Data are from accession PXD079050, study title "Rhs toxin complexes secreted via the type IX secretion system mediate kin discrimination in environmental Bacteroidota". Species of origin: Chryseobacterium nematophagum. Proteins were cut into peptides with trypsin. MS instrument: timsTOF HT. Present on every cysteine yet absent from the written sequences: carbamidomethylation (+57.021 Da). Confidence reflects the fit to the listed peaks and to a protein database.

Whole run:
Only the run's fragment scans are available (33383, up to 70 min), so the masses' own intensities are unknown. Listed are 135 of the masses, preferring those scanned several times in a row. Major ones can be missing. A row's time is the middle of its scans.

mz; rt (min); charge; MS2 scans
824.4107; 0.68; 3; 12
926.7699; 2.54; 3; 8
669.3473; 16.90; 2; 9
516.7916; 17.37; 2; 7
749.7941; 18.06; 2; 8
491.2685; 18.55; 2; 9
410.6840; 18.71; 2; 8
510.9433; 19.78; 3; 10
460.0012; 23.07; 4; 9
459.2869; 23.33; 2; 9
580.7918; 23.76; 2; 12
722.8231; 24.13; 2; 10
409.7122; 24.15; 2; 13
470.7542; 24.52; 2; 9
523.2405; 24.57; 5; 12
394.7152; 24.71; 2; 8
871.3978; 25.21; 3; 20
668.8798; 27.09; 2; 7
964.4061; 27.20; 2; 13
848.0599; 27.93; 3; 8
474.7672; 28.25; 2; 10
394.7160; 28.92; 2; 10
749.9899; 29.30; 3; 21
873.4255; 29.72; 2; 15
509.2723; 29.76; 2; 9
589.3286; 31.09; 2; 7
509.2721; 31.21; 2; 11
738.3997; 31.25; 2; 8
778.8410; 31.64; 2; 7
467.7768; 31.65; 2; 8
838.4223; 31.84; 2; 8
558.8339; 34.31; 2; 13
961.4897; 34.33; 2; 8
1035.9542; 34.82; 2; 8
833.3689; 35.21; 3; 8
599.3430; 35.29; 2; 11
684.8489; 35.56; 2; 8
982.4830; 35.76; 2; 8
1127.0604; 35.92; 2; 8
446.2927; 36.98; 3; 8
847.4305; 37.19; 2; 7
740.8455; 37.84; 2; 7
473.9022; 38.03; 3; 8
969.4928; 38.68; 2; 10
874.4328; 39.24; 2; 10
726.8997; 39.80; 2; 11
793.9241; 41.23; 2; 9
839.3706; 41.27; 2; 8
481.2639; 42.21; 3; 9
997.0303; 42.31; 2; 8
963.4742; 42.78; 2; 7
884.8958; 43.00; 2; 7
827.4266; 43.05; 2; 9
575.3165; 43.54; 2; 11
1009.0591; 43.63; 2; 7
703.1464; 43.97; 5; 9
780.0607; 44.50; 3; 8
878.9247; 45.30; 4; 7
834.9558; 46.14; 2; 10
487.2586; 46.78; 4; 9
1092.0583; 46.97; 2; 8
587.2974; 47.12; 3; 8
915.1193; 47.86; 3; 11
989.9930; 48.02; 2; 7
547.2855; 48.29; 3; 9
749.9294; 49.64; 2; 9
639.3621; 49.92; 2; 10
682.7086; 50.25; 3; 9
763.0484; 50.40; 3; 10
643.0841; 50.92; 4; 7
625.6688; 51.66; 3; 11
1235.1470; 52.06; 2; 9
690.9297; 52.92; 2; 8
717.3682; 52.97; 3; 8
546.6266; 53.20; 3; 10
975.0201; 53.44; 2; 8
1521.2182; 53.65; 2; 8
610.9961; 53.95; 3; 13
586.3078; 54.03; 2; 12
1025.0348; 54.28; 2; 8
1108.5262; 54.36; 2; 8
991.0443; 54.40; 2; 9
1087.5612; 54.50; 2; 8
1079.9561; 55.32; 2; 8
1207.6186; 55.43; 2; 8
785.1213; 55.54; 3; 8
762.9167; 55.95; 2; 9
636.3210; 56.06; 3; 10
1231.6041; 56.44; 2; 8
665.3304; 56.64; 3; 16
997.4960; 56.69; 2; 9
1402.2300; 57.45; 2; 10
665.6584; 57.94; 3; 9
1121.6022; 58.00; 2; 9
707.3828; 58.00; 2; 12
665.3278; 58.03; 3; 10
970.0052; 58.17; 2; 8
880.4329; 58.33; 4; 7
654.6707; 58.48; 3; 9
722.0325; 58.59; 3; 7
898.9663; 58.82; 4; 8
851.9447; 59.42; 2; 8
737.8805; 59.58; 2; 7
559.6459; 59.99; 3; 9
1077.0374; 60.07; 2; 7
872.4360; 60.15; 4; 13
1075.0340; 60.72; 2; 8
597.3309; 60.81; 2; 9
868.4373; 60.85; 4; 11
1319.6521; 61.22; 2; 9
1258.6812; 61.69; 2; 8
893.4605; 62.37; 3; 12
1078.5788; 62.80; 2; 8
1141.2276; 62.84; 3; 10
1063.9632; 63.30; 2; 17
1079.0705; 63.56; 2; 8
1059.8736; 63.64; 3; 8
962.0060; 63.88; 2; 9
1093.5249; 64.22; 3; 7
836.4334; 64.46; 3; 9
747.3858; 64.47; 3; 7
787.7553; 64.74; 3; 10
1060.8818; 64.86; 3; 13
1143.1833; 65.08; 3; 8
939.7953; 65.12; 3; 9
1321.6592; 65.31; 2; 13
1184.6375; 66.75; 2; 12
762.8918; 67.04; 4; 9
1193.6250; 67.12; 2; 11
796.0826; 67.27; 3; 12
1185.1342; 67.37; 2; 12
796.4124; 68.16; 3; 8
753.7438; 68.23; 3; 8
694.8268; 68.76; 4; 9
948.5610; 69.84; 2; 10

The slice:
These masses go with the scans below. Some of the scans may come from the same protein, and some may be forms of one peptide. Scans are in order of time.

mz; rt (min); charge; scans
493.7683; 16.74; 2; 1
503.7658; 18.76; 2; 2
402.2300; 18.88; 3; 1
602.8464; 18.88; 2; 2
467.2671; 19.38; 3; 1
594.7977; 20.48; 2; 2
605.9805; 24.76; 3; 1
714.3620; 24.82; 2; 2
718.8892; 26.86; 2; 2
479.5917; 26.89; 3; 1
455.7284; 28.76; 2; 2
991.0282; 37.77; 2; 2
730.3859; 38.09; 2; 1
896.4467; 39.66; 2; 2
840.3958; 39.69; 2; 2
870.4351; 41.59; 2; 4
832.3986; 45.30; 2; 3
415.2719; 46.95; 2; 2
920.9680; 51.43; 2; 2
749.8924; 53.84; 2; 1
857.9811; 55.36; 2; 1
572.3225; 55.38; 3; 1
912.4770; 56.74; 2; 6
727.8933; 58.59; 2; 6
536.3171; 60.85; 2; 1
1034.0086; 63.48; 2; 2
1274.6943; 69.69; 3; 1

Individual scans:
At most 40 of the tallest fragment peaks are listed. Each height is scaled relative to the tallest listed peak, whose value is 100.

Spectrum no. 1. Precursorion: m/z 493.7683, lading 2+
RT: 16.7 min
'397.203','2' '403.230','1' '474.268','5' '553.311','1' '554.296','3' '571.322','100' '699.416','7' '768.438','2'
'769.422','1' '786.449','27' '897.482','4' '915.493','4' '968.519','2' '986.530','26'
Ranked matches:
1. AESKPALDR	0.99
Protein: OmpA family protein (D1632_04170, A0A3M7LHT4)
Annotation: y5 (571.322) | y7 (786.449) | parent (986.530) | y6 (699.416) | y4 (474.268) | y8 (915.493) | y8-H2O (897.482) | y5-NH3 (554.296) | y7-H2O (768.438) | y3 (403.230) | y5-H2O (553.311) | y7-NH3 (769.422)

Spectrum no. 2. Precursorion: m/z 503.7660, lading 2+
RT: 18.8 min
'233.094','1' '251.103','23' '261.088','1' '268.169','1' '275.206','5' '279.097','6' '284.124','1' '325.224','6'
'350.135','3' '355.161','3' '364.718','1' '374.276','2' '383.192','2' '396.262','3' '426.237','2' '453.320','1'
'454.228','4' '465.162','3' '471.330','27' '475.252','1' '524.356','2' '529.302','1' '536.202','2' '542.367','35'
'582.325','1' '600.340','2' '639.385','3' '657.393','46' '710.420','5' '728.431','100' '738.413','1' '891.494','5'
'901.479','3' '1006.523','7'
Ranked matches:
1. DYADAPVKK	0.99
Protein: OmpA family protein (D1632_04170, A0A3M7LHT4)
Annotation: y7 (728.431) | y6 (657.393) | y5 (542.367) | y4 (471.330) | a2 (251.103) | parent (1006.523) | int. PVK (325.224) | b2 (279.097) | y2 (275.206) | y8 (891.494) | y7-H2O (710.420) | b4 (465.162) | int. ADAP (355.161) | y6-H2O (639.385) | int. APVK (396.262) | b3 (350.135) | int. DAPV (383.192) | b5 (536.202) | y3 (374.276) | y7²⁺ (364.718) | int. DAP (284.124) | y4-H2O (453.320) | b2-H2O (261.088)

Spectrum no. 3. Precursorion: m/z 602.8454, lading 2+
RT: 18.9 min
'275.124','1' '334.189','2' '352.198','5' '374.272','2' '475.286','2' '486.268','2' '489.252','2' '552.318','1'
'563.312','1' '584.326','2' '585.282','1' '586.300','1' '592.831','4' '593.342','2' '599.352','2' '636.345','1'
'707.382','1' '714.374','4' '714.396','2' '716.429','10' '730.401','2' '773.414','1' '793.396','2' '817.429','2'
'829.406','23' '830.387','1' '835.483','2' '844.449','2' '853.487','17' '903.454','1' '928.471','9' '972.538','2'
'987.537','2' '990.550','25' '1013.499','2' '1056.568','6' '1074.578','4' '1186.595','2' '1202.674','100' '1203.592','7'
Ranked matches:
1. TIHHIQSLGAK	0.99
Protein: Ribulose-phosphate 3-epimerase (rpe, A0A3M7LD02)
Annotation: y9 (990.550) | y8 (853.487) | y7 (716.429) | b3 (352.198) | y5 (475.286) | b4 (489.252) | b5-H2O (584.326) | y9-H2O (972.538) | b9 (987.537) | b7 (817.429) | y8-H2O (835.483) | b3-H2O (334.189) | b6 (730.401) | y10²⁺ (552.318)

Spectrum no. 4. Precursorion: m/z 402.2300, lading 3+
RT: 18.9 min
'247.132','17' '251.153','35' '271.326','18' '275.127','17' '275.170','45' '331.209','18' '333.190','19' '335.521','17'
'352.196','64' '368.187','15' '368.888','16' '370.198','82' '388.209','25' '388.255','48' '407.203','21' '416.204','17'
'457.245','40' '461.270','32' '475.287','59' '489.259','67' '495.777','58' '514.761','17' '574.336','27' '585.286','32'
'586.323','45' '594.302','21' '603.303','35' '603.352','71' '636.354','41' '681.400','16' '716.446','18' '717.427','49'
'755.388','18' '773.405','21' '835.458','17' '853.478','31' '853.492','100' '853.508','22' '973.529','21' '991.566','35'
Same neutral mass as scan 3, in a different charge state and at about the same time. Shared peaks include that scan's b3, b4, y5 and y8.
Ranked matches:
1. TIHHIQSLGAK	0.99
Protein: Ribulose-phosphate 3-epimerase (rpe, A0A3M7LD02)
Annotation: y8 (853.492) | y6 (603.352) | b4 (489.259) | b3 (352.196) | y5 (475.287) | y9²⁺ (495.777) | y4 (388.255) | y6-NH3 (586.323) | y3 (275.170) | b8-NH3²⁺ (457.245) | int. IHH (388.209) | y9-NH3 (973.529) | int. HH (275.127) | int. HH-CO (247.132)

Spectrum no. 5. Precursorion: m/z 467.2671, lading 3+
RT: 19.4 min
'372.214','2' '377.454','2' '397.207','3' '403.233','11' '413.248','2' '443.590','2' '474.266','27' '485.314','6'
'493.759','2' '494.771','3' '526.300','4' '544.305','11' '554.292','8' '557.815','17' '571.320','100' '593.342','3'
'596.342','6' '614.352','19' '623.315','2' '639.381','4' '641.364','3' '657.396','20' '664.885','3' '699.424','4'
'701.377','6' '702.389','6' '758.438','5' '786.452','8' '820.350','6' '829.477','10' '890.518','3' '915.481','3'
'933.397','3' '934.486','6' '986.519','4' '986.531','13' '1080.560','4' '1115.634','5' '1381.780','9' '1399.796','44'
Compared with scan 1, the neutral mass is about 413.26 Da heavier. Shared peaks include scan 1's y3, y4, y5, y6, y7 and y8.
Ranked matches:
1. ATIKAESKPALDR	0.99
Protein: OmpA family protein (D1632_04170, A0A3M7LHT4)
Annotation: y5 (571.320) | parent (1399.796) | y4 (474.266) | b6 (614.352) | y10²⁺ (557.815) | y9 (986.531) | y3 (403.233) | b8 (829.477) | y5-NH3 (554.292) | y7 (786.452) | b5 (485.314) | b6-H2O (596.342) | b7 (701.377) | y6 (699.424) | y8 (915.481) | y12²⁺ (664.885) | int. PALD (397.207) | y10³⁺ (372.214) | y9²⁺ (493.759) | y12³⁺ (443.590)

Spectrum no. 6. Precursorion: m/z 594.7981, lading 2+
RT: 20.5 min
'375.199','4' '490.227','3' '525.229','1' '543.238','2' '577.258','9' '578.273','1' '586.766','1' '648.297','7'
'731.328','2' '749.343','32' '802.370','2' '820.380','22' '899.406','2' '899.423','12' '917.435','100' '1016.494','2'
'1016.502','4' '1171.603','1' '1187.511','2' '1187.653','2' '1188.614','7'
Ranked matches:
1. ATVPATASDAER	0.99
Protein: OmpA family protein (D1632_04170, A0A3M7LHT4)
Annotation: y9 (917.435) | y7 (749.343) | y8 (820.380) | y9-H2O (899.423) | y5 (577.258) | y6 (648.297) | y10 (1016.502) | y3 (375.199) | y4 (490.227) | y7-H2O (731.328) | y8-H2O (802.370) | int. PATASD (543.238)

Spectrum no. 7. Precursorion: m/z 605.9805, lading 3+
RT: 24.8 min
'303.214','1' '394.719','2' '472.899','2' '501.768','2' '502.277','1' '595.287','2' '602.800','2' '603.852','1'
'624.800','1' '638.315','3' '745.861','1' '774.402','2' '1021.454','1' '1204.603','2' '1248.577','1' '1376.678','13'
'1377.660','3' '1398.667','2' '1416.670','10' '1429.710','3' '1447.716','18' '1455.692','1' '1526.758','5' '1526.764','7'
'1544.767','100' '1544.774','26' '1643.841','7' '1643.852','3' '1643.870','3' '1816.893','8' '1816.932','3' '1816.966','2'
Relative to scan 6, this peptide measures about 627.34 Da heavier. Shifted by that mass: scan 6's y5 to 1204.603 (y10 here), y7 to 1376.678 (y12 here), y8 to 1447.716 (y13 here), y9 to 1544.767 (y14 here), y10 to 1643.841 (y15 here).
Ranked matches:
1. ATVPATASDAERQ(deam)VDRK	0.90
Protein: OmpA family protein (D1632_04170, A0A3M7LHT4)
Annotation: y14 (1544.767) | y13 (1447.716) | y12 (1376.678) | y15 (1643.841) | y14-H2O (1526.758) | y11²⁺ (638.315) | y13-H2O (1429.710) | b14 (1398.667) | y8²⁺ (501.768) | y10 (1204.603) | y10²⁺ (602.800) | y2 (303.214)

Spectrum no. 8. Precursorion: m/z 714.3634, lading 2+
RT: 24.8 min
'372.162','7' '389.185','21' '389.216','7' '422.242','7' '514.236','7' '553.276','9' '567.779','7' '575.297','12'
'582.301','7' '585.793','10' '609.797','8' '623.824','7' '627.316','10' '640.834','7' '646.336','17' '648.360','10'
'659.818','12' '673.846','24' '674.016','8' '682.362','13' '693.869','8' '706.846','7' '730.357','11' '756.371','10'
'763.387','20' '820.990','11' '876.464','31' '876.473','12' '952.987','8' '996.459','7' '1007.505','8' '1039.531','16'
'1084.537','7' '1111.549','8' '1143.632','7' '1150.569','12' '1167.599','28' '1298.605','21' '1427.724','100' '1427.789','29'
Ranked matches:
1. M(ox)IQYLDNIHHK	0.99
Protein: 3-deoxy-8-phosphooctulonate synthase (D1631_11305, A0A3M7THV5)
Annotation: parent (1427.724) | y9 (1167.599) | b3 (389.185) | y6 (763.387) | y8 (1039.531) | parent-CH4SO²⁺ (682.362) | y9-NH3 (1150.569) | y7 (876.473) | y9-H2O²⁺ (575.297) | y5 (648.360) | b8 (1007.505) | y10²⁺ (640.834) | b3-NH3 (372.162)

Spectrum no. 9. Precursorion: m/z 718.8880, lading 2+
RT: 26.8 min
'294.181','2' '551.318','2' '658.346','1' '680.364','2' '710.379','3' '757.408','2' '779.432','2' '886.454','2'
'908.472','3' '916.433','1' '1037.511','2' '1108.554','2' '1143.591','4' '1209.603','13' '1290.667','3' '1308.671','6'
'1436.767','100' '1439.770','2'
Ranked matches:
1. KVTAEEVEKEFK	0.99
Protein: OmpA family protein (D1632_04170, A0A3M7LHT4)
Annotation: parent (1436.767) | y10 (1209.603) | y11 (1308.671) | b10 (1143.591) | parent-NH3²⁺ (710.379) | b11 (1290.667) | y7 (908.472) | b8 (886.454) | y8 (1037.511) | y6 (779.432) | b7 (757.408) | y5 (680.364) | y4 (551.318) | y9 (1108.554) | y2 (294.181) | b6 (658.346)

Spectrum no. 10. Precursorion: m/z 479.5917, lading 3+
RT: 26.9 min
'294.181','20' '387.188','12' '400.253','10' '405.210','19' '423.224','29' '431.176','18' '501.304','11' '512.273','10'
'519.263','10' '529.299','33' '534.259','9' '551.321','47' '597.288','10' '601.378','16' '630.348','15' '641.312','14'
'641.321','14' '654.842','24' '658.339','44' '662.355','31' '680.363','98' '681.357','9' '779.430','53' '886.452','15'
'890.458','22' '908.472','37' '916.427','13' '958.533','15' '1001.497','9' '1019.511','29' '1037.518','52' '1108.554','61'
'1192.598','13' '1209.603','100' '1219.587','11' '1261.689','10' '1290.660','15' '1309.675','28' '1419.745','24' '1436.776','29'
Same neutral mass as scan 9, at another charge and at about the same time. Shared peaks include scan 9's y2, y4, y5, y6, y7, y8, y9 and y10.
Ranked matches:
1. KVTAEEVEKEFK	0.99
Protein: OmpA family protein (D1632_04170, A0A3M7LHT4)
Annotation: y10 (1209.603) | y5 (680.363) | y9 (1108.554) | y6 (779.430) | y8 (1037.518) | y4 (551.321) | b6 (658.339) | y7 (908.472) | b5 (529.299) | y5-H2O (662.355) | y3 (423.224) | y8-H2O (1019.511) | y11²⁺ (654.842) | y7-H2O (890.458) | y2 (294.181) | y3-H2O (405.210) | int. TAEE (431.176) | b11 (1290.660) | b8 (886.452) | a6 (630.348) | b6-NH3 (641.312) | int. EKE (387.188) | a5 (501.304) | y8²⁺ (519.263) | b4 (400.253) | b5-NH3 (512.273) | int. EKEF (534.259)

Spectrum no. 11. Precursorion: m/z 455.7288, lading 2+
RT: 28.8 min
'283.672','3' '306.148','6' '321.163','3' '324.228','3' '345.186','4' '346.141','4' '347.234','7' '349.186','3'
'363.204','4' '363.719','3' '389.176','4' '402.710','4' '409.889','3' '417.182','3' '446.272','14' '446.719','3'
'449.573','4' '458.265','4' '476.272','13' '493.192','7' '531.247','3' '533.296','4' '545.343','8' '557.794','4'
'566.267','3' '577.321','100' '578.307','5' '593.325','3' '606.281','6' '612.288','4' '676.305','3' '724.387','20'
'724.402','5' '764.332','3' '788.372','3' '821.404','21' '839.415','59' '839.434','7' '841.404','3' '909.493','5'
Ranked matches: unidentified

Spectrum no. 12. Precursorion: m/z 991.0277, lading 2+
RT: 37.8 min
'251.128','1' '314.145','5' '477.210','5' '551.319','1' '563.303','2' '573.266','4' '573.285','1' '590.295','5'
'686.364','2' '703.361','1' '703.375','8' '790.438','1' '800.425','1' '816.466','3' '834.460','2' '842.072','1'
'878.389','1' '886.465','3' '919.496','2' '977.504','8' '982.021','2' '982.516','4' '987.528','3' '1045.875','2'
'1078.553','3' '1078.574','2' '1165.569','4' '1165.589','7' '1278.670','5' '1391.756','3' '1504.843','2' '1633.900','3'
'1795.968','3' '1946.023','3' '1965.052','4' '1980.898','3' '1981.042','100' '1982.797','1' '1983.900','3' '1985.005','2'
Ranked matches:
1. NAQYILLSTPNTNKEFK	0.99
Protein: Uncharacterized protein (D1632_03785, A0A3M7LG64)
Annotation: parent (1981.042) | y8 (977.504) | b6 (703.375) | y10 (1165.589) | b5 (590.295) | y11 (1278.670) | b3 (314.145) | b4 (477.210) | b5-NH3 (573.266) | parent-NH3²⁺ (982.516) | y12 (1391.756) | b7 (816.466) | y9 (1078.553) | b8-NH3 (886.465) | y15 (1795.968) | b9-NH3 (987.528) | parent-H2O²⁺ (982.021) | y13 (1504.843) | y14²⁺ (834.460) | y4 (551.319)

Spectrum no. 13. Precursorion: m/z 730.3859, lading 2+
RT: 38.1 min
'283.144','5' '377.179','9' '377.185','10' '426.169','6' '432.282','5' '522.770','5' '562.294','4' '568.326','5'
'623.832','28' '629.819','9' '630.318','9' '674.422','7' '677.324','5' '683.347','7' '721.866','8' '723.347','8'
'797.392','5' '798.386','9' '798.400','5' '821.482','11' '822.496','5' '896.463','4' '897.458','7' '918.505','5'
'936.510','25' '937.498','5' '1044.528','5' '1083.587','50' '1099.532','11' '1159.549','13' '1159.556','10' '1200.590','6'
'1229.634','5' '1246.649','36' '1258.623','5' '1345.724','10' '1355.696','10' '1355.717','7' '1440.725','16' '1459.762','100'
Ranked matches:
1. NVYFDFNKATIK	0.99
Protein: OmpA family protein (D1632_04170, A0A3M7LHT4)
Annotation: parent (1459.762) | y9 (1083.587) | y10 (1246.649) | y10²⁺ (623.832) | y8 (936.510) | y7 (821.482) | b9 (1099.532) | y11 (1345.724) | b3 (377.185) | parent-NH3²⁺ (721.866) | y6 (674.422) | b10 (1200.590) | int. YFD (426.169) | y4 (432.282) | y8-H2O (918.505) | y10-NH3 (1229.634)

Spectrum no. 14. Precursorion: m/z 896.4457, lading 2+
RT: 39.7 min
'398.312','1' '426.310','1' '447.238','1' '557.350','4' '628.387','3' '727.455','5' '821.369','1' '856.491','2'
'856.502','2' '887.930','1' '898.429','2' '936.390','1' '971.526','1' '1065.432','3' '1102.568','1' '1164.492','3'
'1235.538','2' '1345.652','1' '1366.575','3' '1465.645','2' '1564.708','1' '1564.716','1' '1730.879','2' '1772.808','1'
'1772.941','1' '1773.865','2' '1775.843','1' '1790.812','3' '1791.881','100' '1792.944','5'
Ranked matches:
1. KVVVMAVEDMNEWNK	0.99
Protein: OmpA family protein (D1632_04170, A0A3M7LHT4)
Annotation: parent (1791.881) | b7 (727.455) | b5 (557.350) | y11 (1366.575) | y8 (1065.432) | b6 (628.387) | y9 (1164.492) | y10 (1235.538) | b8 (856.491) | y12 (1465.645) | parent-NH3²⁺ (887.930) | y7 (936.390) | y6 (821.369) | a4 (398.312) | y3 (447.238) | y13 (1564.716) | b10 (1102.568) | b4 (426.310) | b12 (1345.652) | b9 (971.526)

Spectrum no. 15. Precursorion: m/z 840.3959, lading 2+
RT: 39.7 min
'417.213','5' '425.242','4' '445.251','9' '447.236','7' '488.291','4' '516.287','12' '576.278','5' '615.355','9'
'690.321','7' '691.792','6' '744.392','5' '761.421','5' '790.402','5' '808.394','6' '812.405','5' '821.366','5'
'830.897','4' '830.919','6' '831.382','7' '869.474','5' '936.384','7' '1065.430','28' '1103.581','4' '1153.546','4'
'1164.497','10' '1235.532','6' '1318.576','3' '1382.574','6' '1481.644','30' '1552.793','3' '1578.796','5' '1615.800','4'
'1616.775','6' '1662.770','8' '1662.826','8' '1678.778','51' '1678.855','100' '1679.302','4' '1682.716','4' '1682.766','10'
Against scan 14, this peptide measures about 112.10 Da lighter. Recurring here: scan 14's y3, y6, y7, y8, y9 and y10. Shifted by that mass: that scan's b5 to 445.251 (b4 here), b6 to 516.287 (b5 here), b7 to 615.355 (b6 here), b8 to 744.392 (b7 here).
Ranked matches:
1. VVVM(ox)AVEDMNEWNK	0.99
Protein: OmpA family protein (D1632_04170, A0A3M7LHT4)
Annotation: y12 (1481.644) | y8 (1065.430) | b5 (516.287) | y9 (1164.497) | b6 (615.355) | b4 (445.251) | y3 (447.236) | y7 (936.384) | parent-H2O²⁺ (831.382) | y5 (690.321) | y11²⁺ (691.792) | parent-CH4SO²⁺ (808.394) | y11 (1382.574) | y10 (1235.532) | b7 (744.392) | y6 (821.366) | y4 (576.278) | a5 (488.291) | y11-CH4SO (1318.576)

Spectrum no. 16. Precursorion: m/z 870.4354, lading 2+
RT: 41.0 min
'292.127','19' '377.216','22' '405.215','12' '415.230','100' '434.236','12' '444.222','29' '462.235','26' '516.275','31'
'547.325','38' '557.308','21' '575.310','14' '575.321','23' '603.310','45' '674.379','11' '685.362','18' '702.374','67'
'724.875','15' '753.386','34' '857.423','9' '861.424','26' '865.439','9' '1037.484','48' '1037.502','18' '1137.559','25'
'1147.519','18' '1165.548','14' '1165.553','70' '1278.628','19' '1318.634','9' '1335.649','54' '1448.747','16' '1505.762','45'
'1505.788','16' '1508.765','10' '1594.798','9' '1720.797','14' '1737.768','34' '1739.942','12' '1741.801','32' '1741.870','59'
Ranked matches:
1. SFGLGIQGDYVSTPGNK	0.99
Protein: OmpA family protein (D1632_04170, A0A3M7LHT4)
Annotation: y4 (415.230) | y7 (702.374) | y13 (1335.649) | y10 (1037.484) | y6 (603.310) | y15 (1505.762) | a6 (547.325) | y15²⁺ (753.386) | y5 (516.275) | b5-H2O (444.222) | b5 (462.235) | parent-H2O²⁺ (861.424) | b11 (1137.559) | b6 (575.321) | a4 (377.216) | b6-H2O (557.308) | b3 (292.127) | y12 (1278.628) | y11-H2O (1147.519) | b7-H2O (685.362) | y14 (1448.747) | y14²⁺ (724.875) | y11 (1165.548) | b4 (405.215) | y13-NH3 (1318.634) | y8 (865.439) | b9-H2O (857.423)

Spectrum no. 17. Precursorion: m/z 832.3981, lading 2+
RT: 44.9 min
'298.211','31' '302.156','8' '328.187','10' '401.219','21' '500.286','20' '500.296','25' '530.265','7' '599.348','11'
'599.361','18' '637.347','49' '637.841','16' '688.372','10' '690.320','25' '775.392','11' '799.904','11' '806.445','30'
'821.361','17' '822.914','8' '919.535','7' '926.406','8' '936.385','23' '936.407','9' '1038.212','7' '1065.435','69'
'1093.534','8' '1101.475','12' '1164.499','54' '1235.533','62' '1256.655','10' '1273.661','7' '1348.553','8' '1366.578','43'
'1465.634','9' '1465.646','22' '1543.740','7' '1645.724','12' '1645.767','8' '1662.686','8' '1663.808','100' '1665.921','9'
Against scan 15, the neutral mass is about 16.00 Da lighter. The peaks in common include scan 15's y5, y6, y7, y8, y9 and y10. Moved by the same mass: scan 15's b5 to 500.286, b6 to 599.361, y11 to 1366.578, y12 to 1465.646.
Ranked matches:
1. VVVMAVEDMNEWNK	0.99
Protein: OmpA family protein (D1632_04170, A0A3M7LHT4)
Annotation: y8 (1065.435) | y10 (1235.533) | y9 (1164.499) | y11 (1366.578) | b3 (298.211) | y5 (690.320) | y7 (936.385) | y12 (1465.646) | int. VVMA (401.219) | b5 (500.286) | b6 (599.361) | y6 (821.361) | y11-H2O (1348.553)

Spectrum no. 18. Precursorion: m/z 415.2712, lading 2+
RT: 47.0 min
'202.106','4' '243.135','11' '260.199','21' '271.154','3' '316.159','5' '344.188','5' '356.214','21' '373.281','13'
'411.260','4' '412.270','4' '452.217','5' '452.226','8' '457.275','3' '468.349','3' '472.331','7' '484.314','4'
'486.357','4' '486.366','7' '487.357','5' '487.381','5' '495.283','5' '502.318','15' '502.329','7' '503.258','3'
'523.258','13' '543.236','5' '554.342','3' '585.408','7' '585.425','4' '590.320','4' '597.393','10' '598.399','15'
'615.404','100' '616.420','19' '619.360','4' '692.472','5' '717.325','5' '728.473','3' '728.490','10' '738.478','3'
Ranked matches:
1. TIELLKI	0.90
Protein: Ribulose-phosphate 3-epimerase (rpe, A0A3M7LD02)
Annotation: y5 (615.404) | y2 (260.199) | y3 (373.281) | int. IE (243.135) | y6 (728.490) | y5-H2O (597.393) | y4 (486.366) | b3 (344.188) | int. ELLK (484.314) | b4 (457.275)

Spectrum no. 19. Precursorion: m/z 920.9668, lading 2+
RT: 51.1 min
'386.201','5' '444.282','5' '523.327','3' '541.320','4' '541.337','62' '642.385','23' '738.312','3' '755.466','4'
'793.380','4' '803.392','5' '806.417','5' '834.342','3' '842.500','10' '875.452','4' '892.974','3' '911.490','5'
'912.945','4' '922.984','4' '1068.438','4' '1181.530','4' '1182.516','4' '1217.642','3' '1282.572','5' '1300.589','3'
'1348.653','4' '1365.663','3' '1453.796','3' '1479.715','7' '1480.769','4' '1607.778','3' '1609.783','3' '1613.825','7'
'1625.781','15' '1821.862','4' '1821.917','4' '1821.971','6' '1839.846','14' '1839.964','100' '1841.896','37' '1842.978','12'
Ranked matches:
1. TLFNM(ox)N(deam)NFSITPPLSK	0.60
2. TLFN(deam)M(ox)NNFSITPPLSK	0.30
3. TLFNM(ox)NN(deam)FSITPPLSK	0.05
Same sequence; the site is what is uncertain.
Protein: OmpA family protein (D1632_04170, A0A3M7LHT4)
Annotation, taking the likeliest candidate: y5 (541.337) | y6 (642.385) | y8 (842.500) | y13 (1479.715) | y4 (444.282) | b11-H2O (1282.572) | b10-H2O (1181.530) | y7 (755.466) | b9-H2O (1068.438) | y12-NH3 (1348.653) | b10-NH3 (1182.516) | b14 (1607.778) | y5-H2O (523.327) | y12 (1365.663) | b6 (738.312) | b7-H2O (834.342) | b11 (1300.589)

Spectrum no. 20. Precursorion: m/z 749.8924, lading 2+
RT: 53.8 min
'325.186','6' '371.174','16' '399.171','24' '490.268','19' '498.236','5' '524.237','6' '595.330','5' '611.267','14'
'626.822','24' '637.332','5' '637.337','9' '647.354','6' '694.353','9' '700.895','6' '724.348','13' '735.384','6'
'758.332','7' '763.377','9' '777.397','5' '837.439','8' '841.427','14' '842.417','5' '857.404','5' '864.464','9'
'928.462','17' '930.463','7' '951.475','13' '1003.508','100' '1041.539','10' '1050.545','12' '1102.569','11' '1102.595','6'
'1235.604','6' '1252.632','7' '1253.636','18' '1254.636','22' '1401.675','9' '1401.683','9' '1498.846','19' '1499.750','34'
Ranked matches:
1. FVPNISFGFPVM(ox)K	0.99
Protein: Ribulose-phosphate 3-epimerase (rpe, A0A3M7LD02)
Annotation: y11²⁺ (626.822) | y4 (490.268) | y8 (928.462) | y7 (841.427) | y9 (1041.539) | y8-CH4SO (864.464) | y5 (637.337) | y6 (694.353) | y11 (1252.632) | int. PNI (325.186) | y11-NH3 (1235.604)
Probable second peptide in the scan: VM(ox)GFVNILSFDDK, 2+, precursor 750.88. Ions: y4 (524.237) | y5 (611.267) | y6 (724.348) | b7 (777.397) | y7 (837.439) | y8 (951.475) | y9 (1050.545) | y11 (1254.636) | y12 (1401.675)

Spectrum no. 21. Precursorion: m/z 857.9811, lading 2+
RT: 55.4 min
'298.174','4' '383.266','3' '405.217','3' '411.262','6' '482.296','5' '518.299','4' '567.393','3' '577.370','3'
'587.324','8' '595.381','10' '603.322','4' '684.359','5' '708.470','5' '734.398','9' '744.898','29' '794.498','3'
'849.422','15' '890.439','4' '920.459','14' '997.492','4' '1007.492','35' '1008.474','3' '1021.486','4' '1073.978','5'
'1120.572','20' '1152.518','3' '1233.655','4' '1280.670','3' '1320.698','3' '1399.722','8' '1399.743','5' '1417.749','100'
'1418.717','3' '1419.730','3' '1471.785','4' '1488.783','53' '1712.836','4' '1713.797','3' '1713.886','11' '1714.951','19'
Ranked matches:
1. LIAPSLLSADFGNLQR	0.99
Protein: Ribulose-phosphate 3-epimerase (rpe, A0A3M7LD02)
Annotation: y13 (1417.749) | y14 (1488.783) | y9 (1007.492) | y14²⁺ (744.898) | y10 (1120.572) | parent (1714.951) | y7 (849.422) | y8 (920.459) | b6 (595.381) | y6 (734.398) | y5 (587.324) | y13-H2O (1399.722) | int. PSLL (411.262) | b5 (482.296) | b7 (708.470) | y11 (1233.655) | b6-H2O (577.370) | y12 (1320.698)

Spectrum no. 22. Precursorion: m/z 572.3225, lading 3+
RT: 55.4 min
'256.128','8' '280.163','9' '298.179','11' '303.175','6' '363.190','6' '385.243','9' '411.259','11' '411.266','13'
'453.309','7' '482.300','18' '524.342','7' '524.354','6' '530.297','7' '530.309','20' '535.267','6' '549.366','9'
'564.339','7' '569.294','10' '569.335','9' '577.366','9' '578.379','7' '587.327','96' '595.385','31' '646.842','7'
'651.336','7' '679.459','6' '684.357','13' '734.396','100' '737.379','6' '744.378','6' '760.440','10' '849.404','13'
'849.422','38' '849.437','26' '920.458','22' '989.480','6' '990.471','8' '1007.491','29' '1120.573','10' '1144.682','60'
The same neutral mass as scan 21, at another charge and at about the same time. The peaks in common include that scan's b5, b6, y5, y6, y7, y8, y9 and y10.
Ranked matches:
1. LIAPSLLSADFGNLQR	0.99
Protein: Ribulose-phosphate 3-epimerase (rpe, A0A3M7LD02)
Annotation: y6 (734.396) | y5 (587.327) | y7 (849.422) | b6 (595.385) | y9 (1007.491) | y8 (920.458) | y4 (530.309) | b5 (482.300) | int. PSL (298.179) | int. PSLL (411.259) | y10 (1120.573) | b6-H2O (577.366) | int. PSL-H2O (280.163) | int. LLSA (385.243) | int. APS (256.128) | y9-NH3 (990.471) | y9-H2O (989.480) | y2 (303.175)

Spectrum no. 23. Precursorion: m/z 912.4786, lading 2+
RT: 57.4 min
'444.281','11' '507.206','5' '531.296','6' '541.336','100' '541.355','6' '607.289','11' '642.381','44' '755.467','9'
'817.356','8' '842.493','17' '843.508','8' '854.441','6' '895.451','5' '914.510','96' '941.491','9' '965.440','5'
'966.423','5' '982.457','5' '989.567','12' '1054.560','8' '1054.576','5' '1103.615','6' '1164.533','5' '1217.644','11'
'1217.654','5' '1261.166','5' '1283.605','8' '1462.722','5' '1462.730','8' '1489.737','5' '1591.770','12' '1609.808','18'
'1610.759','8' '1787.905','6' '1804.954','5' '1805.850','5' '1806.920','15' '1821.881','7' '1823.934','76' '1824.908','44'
Ranked matches:
1. TLFNMNNFSITPPLSK	0.99
Protein: OmpA family protein (D1632_04170, A0A3M7LHT4)
Annotation: y5 (541.336) | parent (1823.934) | y6 (642.381) | y14 (1609.808) | y8 (842.493) | y14-H2O (1591.770) | y9 (989.567) | y4 (444.281) | b5 (607.289) | y7 (755.467) | b11 (1283.605) | y13 (1462.730) | b7-H2O (817.356) | y10 (1103.615) | b10-H2O (1164.533) | y11 (1217.654) | int. FNMN (507.206) | b8 (982.457)

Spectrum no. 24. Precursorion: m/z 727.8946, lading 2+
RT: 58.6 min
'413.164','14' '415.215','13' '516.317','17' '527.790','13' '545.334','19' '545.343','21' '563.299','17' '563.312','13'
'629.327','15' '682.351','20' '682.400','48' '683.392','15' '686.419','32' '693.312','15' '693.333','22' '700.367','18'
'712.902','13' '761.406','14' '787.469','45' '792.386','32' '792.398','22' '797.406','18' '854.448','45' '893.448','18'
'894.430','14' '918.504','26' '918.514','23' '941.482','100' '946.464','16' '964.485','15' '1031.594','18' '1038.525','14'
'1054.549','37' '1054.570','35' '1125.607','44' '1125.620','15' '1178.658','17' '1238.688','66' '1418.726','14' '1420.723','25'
Ranked matches:
1. EFFLMTGLGLQAK	0.99
Protein: OmpA family protein (D1632_04170, A0A3M7LHT4)
Annotation: y8 (787.469) | y7 (686.419) | y9 (918.504) | y10 (1031.594) | y11 (1178.658) | y5 (516.317)

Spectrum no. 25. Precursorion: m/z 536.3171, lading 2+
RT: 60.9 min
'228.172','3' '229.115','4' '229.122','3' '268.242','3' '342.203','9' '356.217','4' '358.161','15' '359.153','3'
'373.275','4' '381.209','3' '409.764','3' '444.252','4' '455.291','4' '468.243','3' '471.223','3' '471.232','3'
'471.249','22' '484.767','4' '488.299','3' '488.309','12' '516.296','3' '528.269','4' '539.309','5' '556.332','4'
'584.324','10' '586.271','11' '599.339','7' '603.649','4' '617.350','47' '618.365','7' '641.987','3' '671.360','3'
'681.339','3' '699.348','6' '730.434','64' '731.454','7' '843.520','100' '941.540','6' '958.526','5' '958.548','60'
Ranked matches:
1. LDLLEDLLK	0.99
Protein: 3-deoxy-8-phosphooctulonate synthase (D1631_11305, A0A3M7THV5)
Annotation: y7 (843.520) | y6 (730.434) | y8 (958.548) | y5 (617.350) | int. DLLE (471.249) | int. LED (358.161) | y4 (488.309) | b5 (584.324) | b3 (342.203) | y5-H2O (599.339) | b6 (699.348) | b2 (229.115) | y3 (373.275) | a5 (556.332) | int. LLE (356.217) | b4 (455.291) | a6 (671.360) | b6-H2O (681.339)

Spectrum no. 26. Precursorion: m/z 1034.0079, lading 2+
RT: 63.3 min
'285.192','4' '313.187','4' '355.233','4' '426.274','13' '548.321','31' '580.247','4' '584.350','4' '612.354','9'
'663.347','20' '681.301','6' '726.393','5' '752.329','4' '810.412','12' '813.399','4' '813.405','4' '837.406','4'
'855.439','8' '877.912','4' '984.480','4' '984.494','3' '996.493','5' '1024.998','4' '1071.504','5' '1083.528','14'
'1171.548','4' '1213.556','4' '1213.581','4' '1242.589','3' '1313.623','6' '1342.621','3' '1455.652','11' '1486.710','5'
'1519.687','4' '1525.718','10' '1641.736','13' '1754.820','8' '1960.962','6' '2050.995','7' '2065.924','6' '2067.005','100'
Ranked matches:
1. AAGLLWNEESWFDPYLR	0.99
Protein: OmpA family protein (D1632_04170, A0A3M7LHT4)
Annotation: parent (2067.005) | y4 (548.321) | y5 (663.347) | y8 (1083.528) | b5 (426.274) | y12 (1641.736) | y6 (810.412) | y11 (1455.652) | b6 (612.354) | b8 (855.439) | y13 (1754.820) | b7 (726.393) | y7 (996.493) | b10 (1071.504) | parent-H2O²⁺ (1024.998) | a4 (285.192) | y13²⁺ (877.912) | b9 (984.480) | int. AGLL (355.233) | b4 (313.187) | b13 (1519.687)

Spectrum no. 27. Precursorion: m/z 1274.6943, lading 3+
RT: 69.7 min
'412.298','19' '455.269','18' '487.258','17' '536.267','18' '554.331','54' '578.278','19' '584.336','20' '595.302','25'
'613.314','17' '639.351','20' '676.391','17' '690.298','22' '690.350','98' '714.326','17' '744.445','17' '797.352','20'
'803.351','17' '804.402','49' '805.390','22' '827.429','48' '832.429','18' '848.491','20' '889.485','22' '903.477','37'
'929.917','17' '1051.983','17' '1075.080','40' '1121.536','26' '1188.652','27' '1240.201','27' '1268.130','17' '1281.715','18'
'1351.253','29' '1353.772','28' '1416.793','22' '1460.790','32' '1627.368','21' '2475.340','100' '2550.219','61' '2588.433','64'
Ranked matches:
1. AGVVLNPSTPVLMLEDIIADVDLVLLMSVNPGFGGQK	0.60
Protein: Ribulose-phosphate 3-epimerase (rpe, A0A3M7LD02), if the peptide is right
Annotation: b24 (2475.340) | y7 (690.350) | b25 (2588.433) | b6 (554.331) | y8 (804.402) | y9 (903.477) | y11 (1121.536) | int. LMLE (487.258)

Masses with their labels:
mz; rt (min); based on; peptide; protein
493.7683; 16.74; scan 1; AESKPALDR; OmpA family protein (A0A3M7LHT4)
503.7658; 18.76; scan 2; DYADAPVKK; OmpA family protein (A0A3M7LHT4)
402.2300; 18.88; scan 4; TIHHIQSLGAK; rpe
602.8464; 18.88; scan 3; TIHHIQSLGAK; rpe
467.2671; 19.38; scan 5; ATIKAESKPALDR; OmpA family protein (A0A3M7LHT4)
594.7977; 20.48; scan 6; ATVPATASDAER; OmpA family protein (A0A3M7LHT4)
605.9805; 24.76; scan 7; ATVPATASDAERQ(deam)VDRK; OmpA family protein (A0A3M7LHT4)
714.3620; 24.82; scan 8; M(ox)IQYLDNIHHK; 3-deoxy-8-phosphooctulonate synthase (A0A3M7THV5)
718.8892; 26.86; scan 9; KVTAEEVEKEFK; OmpA family protein (A0A3M7LHT4)
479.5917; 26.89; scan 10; KVTAEEVEKEFK; OmpA family protein (A0A3M7LHT4)
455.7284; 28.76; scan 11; no label; -
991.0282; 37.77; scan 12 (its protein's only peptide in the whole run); NAQYILLSTPNTNKEFK; Uncharacterized protein (A0A3M7LG64) (rests on one peptide)
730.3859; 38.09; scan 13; NVYFDFNKATIK; OmpA family protein (A0A3M7LHT4)
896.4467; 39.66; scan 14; KVVVMAVEDMNEWNK; OmpA family protein (A0A3M7LHT4)
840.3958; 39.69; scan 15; VVVM(ox)AVEDMNEWNK; OmpA family protein (A0A3M7LHT4)
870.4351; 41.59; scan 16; SFGLGIQGDYVSTPGNK; OmpA family protein (A0A3M7LHT4)
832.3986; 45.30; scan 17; VVVMAVEDMNEWNK; OmpA family protein (A0A3M7LHT4)
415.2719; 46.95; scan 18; TIELLKI; rpe
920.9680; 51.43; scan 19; TLFNM(ox)N(deam)NFSITPPLSK (site uncertain); OmpA family protein (A0A3M7LHT4)
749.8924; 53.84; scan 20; FVPNISFGFPVM(ox)K; rpe
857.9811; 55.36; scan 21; LIAPSLLSADFGNLQR; rpe
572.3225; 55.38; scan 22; LIAPSLLSADFGNLQR; rpe
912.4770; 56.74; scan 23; TLFNMNNFSITPPLSK; OmpA family protein (A0A3M7LHT4)
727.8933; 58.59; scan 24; EFFLMTGLGLQAK; OmpA family protein (A0A3M7LHT4)
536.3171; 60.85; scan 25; LDLLEDLLK; 3-deoxy-8-phosphooctulonate synthase (A0A3M7THV5)
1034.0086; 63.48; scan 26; AAGLLWNEESWFDPYLR; OmpA family protein (A0A3M7LHT4)
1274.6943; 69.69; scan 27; AGVVLNPSTPVLMLEDIIADVDLVLLMSVNPGFGGQK (uncertain); rpe, if the peptide is right

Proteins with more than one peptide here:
- Scans 1, 2, 5, 6, 7, 9, 10, 13, 14, 15, 16, 17, 19, 23, 24 and 26: 13 peptides of OmpA family protein (D1632_04170, A0A3M7LHT4). These scans cover residues 58-73, 105-134, 189-205, 341-373, 435-465 and 470-478 of its 497 residues.
- Scans 3, 4, 18, 20, 21 and 22: 4 peptides of Ribulose-phosphate 3-epimerase (rpe, A0A3M7LD02). These scans cover residues 5-20, 42-54, 101-111 and 210-216 of its 216 residues. Scan 27 may belong here too.
- Scans 8 and 25: 2 peptides of 3-deoxy-8-phosphooctulonate synthase (D1631_11305, A0A3M7THV5). These scans cover residues 1-11 and 251-259 of its 269 residues.